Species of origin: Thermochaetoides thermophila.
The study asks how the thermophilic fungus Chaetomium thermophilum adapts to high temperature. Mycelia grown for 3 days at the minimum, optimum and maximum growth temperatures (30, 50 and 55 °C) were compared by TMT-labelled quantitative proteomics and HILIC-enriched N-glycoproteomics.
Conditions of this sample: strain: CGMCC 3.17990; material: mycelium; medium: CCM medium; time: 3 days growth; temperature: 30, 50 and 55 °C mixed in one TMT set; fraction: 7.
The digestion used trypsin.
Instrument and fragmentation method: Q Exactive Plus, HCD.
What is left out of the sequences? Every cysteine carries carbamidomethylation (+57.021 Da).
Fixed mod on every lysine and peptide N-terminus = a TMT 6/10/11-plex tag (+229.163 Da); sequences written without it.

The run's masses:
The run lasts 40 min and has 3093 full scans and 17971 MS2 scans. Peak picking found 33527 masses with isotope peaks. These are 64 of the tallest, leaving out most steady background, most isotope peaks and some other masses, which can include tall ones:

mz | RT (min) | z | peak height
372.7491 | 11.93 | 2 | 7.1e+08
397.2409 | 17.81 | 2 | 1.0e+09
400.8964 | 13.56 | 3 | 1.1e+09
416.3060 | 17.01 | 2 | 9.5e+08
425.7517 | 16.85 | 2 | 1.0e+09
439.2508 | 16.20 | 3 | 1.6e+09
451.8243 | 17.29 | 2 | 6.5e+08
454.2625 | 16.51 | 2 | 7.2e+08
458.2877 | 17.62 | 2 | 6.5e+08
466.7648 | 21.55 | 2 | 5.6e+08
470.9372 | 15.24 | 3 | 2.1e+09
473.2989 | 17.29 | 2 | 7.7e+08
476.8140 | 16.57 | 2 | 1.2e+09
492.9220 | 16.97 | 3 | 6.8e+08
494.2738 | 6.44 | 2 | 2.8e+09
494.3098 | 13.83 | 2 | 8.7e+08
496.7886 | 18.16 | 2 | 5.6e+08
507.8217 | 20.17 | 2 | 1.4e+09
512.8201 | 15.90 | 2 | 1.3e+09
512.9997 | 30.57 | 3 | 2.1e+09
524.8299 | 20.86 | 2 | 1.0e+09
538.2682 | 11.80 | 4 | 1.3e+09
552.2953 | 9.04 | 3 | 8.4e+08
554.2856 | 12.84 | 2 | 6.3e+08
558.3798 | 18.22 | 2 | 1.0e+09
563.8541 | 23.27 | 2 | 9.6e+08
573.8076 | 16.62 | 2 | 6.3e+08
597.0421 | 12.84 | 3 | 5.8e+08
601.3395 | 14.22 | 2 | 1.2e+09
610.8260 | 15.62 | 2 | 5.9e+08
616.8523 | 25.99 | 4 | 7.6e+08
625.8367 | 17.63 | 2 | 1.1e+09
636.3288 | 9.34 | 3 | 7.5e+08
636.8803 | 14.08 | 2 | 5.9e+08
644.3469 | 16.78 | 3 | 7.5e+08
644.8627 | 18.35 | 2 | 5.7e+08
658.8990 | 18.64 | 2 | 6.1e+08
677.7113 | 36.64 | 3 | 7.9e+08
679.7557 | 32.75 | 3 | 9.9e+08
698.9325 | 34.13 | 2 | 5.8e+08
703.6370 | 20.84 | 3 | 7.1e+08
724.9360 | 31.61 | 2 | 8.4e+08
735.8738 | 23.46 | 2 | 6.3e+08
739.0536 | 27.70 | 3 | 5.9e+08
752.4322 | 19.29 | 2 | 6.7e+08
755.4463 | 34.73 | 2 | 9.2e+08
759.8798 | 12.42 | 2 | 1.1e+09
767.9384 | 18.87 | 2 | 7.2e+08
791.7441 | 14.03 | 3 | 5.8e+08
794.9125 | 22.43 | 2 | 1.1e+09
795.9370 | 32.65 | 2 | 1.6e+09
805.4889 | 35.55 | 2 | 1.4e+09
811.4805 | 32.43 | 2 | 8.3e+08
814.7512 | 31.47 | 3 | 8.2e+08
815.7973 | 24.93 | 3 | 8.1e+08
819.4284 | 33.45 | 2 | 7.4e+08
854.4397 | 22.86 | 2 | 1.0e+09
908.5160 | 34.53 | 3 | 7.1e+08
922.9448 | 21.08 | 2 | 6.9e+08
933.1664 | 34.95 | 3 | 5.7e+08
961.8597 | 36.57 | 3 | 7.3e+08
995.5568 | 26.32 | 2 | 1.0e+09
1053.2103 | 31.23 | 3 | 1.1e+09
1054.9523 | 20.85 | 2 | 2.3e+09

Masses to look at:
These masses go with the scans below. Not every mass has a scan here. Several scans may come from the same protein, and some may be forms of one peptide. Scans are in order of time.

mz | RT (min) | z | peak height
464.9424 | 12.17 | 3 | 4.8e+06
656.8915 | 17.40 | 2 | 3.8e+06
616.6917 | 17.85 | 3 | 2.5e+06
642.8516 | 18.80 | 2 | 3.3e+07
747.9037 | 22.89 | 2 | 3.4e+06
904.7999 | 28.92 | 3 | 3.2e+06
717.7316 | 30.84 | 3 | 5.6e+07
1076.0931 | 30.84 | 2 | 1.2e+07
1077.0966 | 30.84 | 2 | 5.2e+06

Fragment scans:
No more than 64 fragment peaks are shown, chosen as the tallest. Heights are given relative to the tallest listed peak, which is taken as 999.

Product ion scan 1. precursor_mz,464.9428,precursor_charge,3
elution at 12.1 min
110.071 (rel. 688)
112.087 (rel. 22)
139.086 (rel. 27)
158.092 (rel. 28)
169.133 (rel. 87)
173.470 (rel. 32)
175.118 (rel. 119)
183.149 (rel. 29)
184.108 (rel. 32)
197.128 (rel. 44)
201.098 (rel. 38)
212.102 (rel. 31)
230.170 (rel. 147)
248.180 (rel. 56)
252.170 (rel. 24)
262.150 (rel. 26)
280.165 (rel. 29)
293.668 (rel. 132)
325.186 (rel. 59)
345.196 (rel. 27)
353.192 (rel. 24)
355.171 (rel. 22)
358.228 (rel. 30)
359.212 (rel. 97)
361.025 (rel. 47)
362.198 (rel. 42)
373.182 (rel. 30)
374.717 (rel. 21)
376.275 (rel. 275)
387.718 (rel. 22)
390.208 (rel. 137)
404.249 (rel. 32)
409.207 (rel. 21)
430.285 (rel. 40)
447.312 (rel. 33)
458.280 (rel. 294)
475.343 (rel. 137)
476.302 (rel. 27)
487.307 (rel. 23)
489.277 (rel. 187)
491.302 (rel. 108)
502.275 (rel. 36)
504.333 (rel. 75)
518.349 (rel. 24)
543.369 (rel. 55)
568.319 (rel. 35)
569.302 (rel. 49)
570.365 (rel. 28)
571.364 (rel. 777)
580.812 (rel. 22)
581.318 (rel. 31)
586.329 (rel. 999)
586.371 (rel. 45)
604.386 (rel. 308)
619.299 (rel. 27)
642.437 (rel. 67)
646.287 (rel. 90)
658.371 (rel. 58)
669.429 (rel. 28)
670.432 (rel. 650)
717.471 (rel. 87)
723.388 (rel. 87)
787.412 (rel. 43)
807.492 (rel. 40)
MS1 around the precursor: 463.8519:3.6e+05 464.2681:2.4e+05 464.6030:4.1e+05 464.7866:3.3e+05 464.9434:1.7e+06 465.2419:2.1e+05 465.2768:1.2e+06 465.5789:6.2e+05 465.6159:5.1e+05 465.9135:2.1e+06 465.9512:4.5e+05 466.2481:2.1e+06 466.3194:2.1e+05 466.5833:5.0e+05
Interpretation: EVLVHPVQSR (prob. 0.99)
Interpreted peaks: [(175.12, "y(1)"), (262.15, "y(2)"), (390.21, "y(3)"), (489.28, "y(4)"), (586.33, "y(5)"), (293.67, "y(5)^2"), (723.39, "y(6)"), (362.20, "y(6)^2"), (359.21, "b(1)"), (458.28, "b(2)"), (571.36, "b(3)"), (670.43, "b(4)"), (807.49, "b(5)"), (404.25, "b(5)^2"), (158.09, "y(1)-NH3"), (373.18, "y(3)-NH3"), (568.32, "y(5)-H2O"), (569.30, "y(5)-NH3"), (353.19, "y(6)-H2O^2"), (430.29, "a(2)"), (543.37, "a(3)"), (642.44, "a(4)"), (169.13, "int. PV-CO"), (197.13, "int. PV"), (325.19, "int. PVQ"), (110.07, "imm(H)"), (112.09, "imm(R-NH3)"), (230.17, "cleaved tag")]

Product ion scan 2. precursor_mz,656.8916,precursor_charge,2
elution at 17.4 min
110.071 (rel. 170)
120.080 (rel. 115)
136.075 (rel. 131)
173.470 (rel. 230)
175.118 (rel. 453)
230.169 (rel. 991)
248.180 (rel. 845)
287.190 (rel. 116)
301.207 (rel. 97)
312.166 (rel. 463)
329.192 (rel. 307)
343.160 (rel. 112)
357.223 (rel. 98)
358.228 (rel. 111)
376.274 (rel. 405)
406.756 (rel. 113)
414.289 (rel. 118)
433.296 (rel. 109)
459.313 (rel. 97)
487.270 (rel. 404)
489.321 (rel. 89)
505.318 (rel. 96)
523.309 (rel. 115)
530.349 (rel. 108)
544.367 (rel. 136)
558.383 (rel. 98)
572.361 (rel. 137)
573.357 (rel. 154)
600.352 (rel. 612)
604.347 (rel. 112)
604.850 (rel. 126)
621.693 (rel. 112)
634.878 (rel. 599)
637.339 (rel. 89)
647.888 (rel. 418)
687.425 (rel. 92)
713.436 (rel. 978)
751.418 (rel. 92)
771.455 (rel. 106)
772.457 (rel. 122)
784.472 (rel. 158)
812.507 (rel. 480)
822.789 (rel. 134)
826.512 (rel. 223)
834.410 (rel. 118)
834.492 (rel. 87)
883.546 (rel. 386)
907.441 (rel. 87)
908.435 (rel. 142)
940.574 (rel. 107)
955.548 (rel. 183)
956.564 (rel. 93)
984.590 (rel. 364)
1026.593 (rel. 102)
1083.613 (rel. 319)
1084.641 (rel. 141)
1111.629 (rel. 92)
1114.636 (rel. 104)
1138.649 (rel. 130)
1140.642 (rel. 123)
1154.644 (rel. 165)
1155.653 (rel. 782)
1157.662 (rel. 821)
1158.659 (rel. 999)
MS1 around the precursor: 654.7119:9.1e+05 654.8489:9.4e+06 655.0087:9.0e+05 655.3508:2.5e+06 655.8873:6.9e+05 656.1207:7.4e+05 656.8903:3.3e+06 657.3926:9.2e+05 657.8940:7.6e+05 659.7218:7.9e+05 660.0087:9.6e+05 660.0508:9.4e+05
Interpretation: GAEIIVATPGR (prob. 0.99)
Interpreted peaks: [(175.12, "y(1)"), (329.19, "y(3)"), (826.51, "y(8)"), (955.55, "y(9)"), (1026.59, "y(10)"), (287.19, "b(1)"), (358.23, "b(2)"), (487.27, "b(3)"), (600.35, "b(4)"), (713.44, "b(5)"), (812.51, "b(6)"), (883.55, "b(7)"), (984.59, "b(8)"), (312.17, "y(3)-NH3"), (572.36, "a(4)"), (647.89, "p-H2O^2"), (230.17, "cleaved tag")]

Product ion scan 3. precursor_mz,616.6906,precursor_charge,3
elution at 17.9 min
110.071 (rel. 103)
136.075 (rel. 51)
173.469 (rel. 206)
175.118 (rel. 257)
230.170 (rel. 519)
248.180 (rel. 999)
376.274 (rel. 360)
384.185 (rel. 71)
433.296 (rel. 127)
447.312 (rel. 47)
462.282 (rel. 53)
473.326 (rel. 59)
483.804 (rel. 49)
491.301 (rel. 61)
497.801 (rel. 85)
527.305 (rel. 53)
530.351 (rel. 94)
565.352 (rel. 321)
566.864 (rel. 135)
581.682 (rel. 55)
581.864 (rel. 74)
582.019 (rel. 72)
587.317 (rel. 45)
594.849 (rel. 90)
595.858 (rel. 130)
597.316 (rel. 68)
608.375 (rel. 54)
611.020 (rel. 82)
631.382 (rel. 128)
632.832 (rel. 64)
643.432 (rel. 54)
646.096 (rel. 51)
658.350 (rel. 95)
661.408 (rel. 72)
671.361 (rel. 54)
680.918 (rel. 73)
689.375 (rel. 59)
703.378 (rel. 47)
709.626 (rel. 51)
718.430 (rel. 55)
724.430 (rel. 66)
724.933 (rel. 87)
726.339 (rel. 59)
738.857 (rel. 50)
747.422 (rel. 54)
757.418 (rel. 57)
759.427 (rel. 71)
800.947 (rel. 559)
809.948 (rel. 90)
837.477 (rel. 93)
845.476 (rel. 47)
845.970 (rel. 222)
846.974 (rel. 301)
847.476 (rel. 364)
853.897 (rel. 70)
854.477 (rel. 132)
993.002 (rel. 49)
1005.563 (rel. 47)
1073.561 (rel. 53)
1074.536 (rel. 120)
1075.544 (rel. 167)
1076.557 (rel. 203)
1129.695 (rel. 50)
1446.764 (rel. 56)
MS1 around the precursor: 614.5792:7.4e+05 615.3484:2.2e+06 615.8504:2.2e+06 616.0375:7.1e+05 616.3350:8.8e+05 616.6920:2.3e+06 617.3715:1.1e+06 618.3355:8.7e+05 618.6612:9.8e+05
Interpretation: unassigned

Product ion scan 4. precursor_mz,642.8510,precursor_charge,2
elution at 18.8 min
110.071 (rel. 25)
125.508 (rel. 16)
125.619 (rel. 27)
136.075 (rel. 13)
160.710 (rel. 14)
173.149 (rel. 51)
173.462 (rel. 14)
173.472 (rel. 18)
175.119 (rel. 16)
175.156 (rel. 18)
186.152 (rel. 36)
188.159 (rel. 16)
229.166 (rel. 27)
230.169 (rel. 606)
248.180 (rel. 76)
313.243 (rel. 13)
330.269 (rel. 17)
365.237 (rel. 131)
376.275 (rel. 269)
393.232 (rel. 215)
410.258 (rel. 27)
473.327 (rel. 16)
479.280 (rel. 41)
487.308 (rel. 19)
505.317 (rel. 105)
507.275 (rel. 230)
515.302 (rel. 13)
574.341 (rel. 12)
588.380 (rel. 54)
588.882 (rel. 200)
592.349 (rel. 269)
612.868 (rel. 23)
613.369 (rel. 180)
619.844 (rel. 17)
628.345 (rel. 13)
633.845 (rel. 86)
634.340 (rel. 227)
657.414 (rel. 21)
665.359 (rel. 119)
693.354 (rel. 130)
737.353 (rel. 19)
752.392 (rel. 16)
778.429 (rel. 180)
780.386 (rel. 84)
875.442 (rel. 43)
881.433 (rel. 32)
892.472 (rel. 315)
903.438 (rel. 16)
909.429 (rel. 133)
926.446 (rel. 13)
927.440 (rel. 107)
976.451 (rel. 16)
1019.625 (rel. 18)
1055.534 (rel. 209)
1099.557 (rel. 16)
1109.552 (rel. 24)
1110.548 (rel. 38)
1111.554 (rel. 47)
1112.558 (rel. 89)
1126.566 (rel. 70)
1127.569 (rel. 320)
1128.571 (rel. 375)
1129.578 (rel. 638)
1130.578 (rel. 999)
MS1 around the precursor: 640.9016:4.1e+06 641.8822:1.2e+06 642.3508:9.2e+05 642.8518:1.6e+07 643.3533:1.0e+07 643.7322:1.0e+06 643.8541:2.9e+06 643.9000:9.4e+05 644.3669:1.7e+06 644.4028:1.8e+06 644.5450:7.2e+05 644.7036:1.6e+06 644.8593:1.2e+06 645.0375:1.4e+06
Interpretation: YGGWTDK (prob. 0.80) / other (prob. 0.20)
Interpreted peaks: [(376.28, "y(1)"), (592.35, "y(3)"), (778.43, "y(4)"), (892.47, "y(6)"), (393.23, "b(1)"), (507.28, "b(3)"), (693.35, "b(4)"), (909.43, "b(6)"), (574.34, "y(3)-H2O"), (875.44, "y(6)-NH3"), (365.24, "a(1)"), (479.28, "a(3)"), (665.36, "a(4)"), (881.43, "a(6)"), (633.85, "p-H2O^2"), (634.34, "p-NH3^2"), (136.08, "imm(Y)"), (230.17, "cleaved tag")]

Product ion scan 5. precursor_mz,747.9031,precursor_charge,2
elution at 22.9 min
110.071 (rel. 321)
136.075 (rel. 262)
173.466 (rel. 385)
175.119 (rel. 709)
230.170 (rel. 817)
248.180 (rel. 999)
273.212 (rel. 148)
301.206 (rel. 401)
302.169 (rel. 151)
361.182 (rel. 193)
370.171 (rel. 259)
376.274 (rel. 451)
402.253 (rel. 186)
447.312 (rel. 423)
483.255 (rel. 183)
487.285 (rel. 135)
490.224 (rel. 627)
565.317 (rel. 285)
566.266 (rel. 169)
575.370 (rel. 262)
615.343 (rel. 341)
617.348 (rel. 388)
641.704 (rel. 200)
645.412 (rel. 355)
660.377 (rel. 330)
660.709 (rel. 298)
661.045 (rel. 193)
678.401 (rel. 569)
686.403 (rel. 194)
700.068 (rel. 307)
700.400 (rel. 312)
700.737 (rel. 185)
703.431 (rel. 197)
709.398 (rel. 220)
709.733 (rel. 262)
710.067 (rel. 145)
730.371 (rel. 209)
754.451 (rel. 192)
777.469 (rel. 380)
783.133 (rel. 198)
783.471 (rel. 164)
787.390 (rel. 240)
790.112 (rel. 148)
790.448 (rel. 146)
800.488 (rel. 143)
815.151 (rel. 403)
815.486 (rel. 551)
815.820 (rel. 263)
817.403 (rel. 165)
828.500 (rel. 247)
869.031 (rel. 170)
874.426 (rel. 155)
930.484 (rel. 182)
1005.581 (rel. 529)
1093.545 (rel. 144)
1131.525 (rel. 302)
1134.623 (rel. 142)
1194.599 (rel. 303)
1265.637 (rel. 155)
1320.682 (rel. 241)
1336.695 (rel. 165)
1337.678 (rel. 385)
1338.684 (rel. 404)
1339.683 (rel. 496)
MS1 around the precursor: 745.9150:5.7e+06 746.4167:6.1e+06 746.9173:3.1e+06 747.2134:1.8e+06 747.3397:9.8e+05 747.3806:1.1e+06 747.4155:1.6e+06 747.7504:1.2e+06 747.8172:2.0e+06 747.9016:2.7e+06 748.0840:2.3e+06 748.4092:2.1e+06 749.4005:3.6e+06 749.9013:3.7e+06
Interpretation: ATYIVLDEADR (prob. 0.99)
Interpreted peaks: [(175.12, "y(1)"), (361.18, "y(3)"), (490.22, "y(4)"), (817.40, "y(7)"), (930.48, "y(8)"), (1093.55, "y(9)"), (1194.60, "y(10)"), (301.21, "b(1)"), (402.25, "b(2)"), (565.32, "b(3)"), (678.40, "b(4)"), (777.47, "b(5)"), (1005.58, "b(7)"), (1134.62, "b(8)"), (1320.68, "b(10)"), (273.21, "a(1)"), (136.08, "imm(Y)"), (230.17, "cleaved tag")]

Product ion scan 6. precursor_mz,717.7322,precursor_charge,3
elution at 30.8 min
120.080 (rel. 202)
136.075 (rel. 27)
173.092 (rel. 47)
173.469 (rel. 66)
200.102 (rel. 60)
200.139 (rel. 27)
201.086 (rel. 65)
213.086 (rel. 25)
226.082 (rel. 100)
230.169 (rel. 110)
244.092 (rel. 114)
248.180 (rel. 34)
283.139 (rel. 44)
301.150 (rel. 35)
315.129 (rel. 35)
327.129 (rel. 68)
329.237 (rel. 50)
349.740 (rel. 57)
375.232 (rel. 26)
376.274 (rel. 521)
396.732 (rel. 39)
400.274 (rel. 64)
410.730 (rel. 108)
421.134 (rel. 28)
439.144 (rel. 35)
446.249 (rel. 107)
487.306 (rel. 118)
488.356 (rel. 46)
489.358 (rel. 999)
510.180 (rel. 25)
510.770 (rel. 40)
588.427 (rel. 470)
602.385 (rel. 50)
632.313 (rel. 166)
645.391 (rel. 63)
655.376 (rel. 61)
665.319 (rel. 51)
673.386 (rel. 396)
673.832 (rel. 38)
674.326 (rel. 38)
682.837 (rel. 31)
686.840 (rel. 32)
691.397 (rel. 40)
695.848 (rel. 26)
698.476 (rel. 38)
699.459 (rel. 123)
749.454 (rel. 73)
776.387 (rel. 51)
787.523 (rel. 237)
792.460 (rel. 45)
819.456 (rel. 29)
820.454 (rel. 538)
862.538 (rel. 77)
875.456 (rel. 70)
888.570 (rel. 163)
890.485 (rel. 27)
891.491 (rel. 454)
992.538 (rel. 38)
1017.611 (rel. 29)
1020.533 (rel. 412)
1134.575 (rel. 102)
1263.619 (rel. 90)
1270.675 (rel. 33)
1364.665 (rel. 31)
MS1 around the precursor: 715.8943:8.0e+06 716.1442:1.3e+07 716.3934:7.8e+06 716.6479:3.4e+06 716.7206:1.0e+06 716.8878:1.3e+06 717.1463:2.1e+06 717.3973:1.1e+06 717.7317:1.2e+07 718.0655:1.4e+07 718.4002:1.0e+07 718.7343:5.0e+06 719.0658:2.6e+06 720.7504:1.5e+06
Interpretation: VASWFAENETAQVIK (prob. 0.99)
Interpreted peaks: [(376.27, "y(1)"), (489.36, "y(2)"), (588.43, "y(3)"), (787.52, "y(5)"), (888.57, "y(6)"), (1017.61, "y(7)"), (329.24, "b(1)"), (400.27, "b(2)"), (487.31, "b(3)"), (673.39, "b(4)"), (820.45, "b(5)"), (891.49, "b(6)"), (1020.53, "b(7)"), (1134.58, "b(8)"), (1263.62, "b(9)"), (1364.67, "b(10)"), (698.48, "y(4)-H2O"), (699.46, "y(4)-NH3"), (655.38, "b(4)-H2O"), (645.39, "a(4)"), (792.46, "a(5)"), (992.54, "a(7)"), (173.09, "int. TA"), (200.10, "int. AQ"), (201.09, "int. AE"), (226.08, "int. EN-H2O"), (244.09, "int. EN"), (283.14, "int. TAQ-H2O"), (301.15, "int. TAQ"), (315.13, "int. AEN"), (120.08, "imm(F)"), (230.17, "cleaved tag")]

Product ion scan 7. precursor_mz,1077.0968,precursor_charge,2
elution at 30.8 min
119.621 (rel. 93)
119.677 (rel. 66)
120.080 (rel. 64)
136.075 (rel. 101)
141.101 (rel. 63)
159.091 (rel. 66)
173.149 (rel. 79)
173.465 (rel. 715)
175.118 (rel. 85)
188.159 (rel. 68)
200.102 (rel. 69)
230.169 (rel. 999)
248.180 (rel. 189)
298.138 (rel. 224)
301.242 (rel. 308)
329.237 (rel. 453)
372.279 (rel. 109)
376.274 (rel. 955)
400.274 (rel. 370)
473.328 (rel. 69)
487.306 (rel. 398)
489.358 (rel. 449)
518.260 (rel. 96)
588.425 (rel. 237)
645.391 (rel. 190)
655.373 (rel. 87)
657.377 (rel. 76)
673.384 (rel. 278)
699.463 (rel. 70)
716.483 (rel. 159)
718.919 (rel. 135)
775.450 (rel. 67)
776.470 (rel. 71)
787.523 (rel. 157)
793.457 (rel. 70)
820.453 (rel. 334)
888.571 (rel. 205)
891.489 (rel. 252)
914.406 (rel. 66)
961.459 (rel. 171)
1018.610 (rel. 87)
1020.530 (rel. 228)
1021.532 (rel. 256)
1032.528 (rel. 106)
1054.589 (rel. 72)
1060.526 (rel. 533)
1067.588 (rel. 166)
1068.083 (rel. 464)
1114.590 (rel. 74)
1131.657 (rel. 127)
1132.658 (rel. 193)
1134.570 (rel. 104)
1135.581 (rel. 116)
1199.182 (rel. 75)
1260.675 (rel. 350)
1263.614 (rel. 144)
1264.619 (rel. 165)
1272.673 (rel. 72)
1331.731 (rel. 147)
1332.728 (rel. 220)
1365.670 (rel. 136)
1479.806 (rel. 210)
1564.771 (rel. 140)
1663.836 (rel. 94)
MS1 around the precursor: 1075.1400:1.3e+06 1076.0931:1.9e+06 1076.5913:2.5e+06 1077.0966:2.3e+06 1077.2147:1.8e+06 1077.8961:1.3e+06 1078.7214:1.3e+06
Interpretation: VASWFAENETAQVIK at M+2 (prob. 0.99)
Interpreted peaks: [(376.27, "y(1)"), (489.36, "y(2)"), (588.43, "y(3)"), (716.48, "y(4)"), (787.52, "y(5)"), (888.57, "y(6)"), (1131.66, "y(8)"), (1331.73, "y(10)"), (329.24, "b(1)"), (400.27, "b(2)"), (487.31, "b(3)"), (673.38, "b(4)"), (820.45, "b(5)"), (891.49, "b(6)"), (1020.53, "b(7)"), (1134.57, "b(8)"), (1263.61, "b(9)"), (699.46, "y(4)-NH3"), (655.37, "b(4)-H2O"), (301.24, "a(1)"), (372.28, "a(2)"), (645.39, "a(4)"), (1067.59, "p-NH3^2"), (200.10, "int. AQ"), (120.08, "imm(F)"), (159.09, "imm(W)"), (230.17, "cleaved tag"), (1021.53, "b(7) isotope"), (1068.08, "p-NH3^2 isotope"), (1132.66, "y(8) isotope"), (1135.58, "b(8) isotope"), (1264.62, "b(9) isotope"), (1332.73, "y(10) isotope")]

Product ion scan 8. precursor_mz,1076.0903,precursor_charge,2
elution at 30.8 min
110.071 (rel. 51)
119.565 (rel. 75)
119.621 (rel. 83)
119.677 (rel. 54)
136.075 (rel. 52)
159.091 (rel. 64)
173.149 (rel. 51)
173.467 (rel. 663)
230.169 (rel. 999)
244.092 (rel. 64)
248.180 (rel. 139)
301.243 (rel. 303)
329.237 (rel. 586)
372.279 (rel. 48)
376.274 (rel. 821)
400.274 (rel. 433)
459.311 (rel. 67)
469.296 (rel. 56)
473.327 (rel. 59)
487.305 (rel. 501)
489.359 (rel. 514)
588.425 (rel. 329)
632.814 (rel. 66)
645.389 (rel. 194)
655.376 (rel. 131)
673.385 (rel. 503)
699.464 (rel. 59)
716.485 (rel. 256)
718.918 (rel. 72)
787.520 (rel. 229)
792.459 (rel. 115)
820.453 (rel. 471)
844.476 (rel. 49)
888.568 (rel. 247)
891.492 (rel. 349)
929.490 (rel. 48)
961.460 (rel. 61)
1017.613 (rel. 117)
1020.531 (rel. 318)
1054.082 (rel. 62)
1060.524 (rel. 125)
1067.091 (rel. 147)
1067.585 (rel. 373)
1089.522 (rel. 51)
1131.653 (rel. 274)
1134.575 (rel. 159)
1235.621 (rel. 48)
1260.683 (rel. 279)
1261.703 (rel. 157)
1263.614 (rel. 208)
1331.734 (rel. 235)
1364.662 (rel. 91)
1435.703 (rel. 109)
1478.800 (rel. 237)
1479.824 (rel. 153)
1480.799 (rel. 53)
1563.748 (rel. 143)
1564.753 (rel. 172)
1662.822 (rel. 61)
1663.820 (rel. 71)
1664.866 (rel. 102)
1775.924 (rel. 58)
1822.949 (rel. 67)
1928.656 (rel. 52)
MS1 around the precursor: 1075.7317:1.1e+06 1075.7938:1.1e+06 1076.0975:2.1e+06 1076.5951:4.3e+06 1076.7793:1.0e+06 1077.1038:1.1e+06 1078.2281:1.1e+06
Same neutral mass as scan 6, at another charge and at about the same time. Recurring here: scan 6's b(9), b(10), y(1), y(2), y(3), y(5), y(6) and y(7).
Interpretation: VASWFAENETAQVIK (prob. 0.99)
Interpreted peaks: [(376.27, "y(1)"), (489.36, "y(2)"), (588.43, "y(3)"), (716.49, "y(4)"), (787.52, "y(5)"), (888.57, "y(6)"), (1017.61, "y(7)"), (1131.65, "y(8)"), (1331.73, "y(10)"), (1478.80, "y(11)"), (1664.87, "y(12)"), (1822.95, "y(14)"), (329.24, "b(1)"), (400.27, "b(2)"), (487.31, "b(3)"), (673.39, "b(4)"), (820.45, "b(5)"), (891.49, "b(6)"), (1020.53, "b(7)"), (1134.58, "b(8)"), (1263.61, "b(9)"), (1364.66, "b(10)"), (1435.70, "b(11)"), (1563.75, "b(12)"), (1662.82, "b(13)"), (1775.92, "b(14)"), (699.46, "y(4)-NH3"), (469.30, "b(3)-H2O"), (655.38, "b(4)-H2O"), (301.24, "a(1)"), (372.28, "a(2)"), (459.31, "a(3)"), (645.39, "a(4)"), (792.46, "a(5)"), (1235.62, "a(9)"), (1067.09, "p-H2O^2"), (1067.59, "p-NH3^2"), (244.09, "int. EN"), (159.09, "imm(W)"), (230.17, "cleaved tag"), (1564.75, "b(12) isotope"), (1663.82, "b(13) isotope")]

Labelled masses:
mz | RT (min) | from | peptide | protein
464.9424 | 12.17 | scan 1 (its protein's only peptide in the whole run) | EVLVHPVQSR | Uncharacterized protein (G0S8Z4) (rests on one peptide)
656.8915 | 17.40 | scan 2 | GAEIIVATPGR | RNA helicase (G0S0C8)
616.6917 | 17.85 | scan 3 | not assigned | -
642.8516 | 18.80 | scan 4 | YGGWTDK (uncertain) | Mitochondrial import inner membrane translocase subunit TIM44 (G0SC98), if the peptide is right
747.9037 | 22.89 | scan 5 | ATYIVLDEADR | RNA helicase (G0S0C8)
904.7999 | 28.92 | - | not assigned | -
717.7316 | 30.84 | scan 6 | VASWFAENETAQVIK | Mitochondrial import inner membrane translocase subunit TIM44 (G0SC98)
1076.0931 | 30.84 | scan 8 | VASWFAENETAQVIK | Mitochondrial import inner membrane translocase subunit TIM44 (G0SC98)
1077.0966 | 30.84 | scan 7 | VASWFAENETAQVIK at M+2 | Mitochondrial import inner membrane translocase subunit TIM44 (G0SC98)

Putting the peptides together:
- Scans 2 and 5: 2 peptides of RNA helicase (CTHT_0009560, G0S0C8, Chaetomium thermophilum). These scans cover residues 700-710 and 728-738 of its 1198 residues.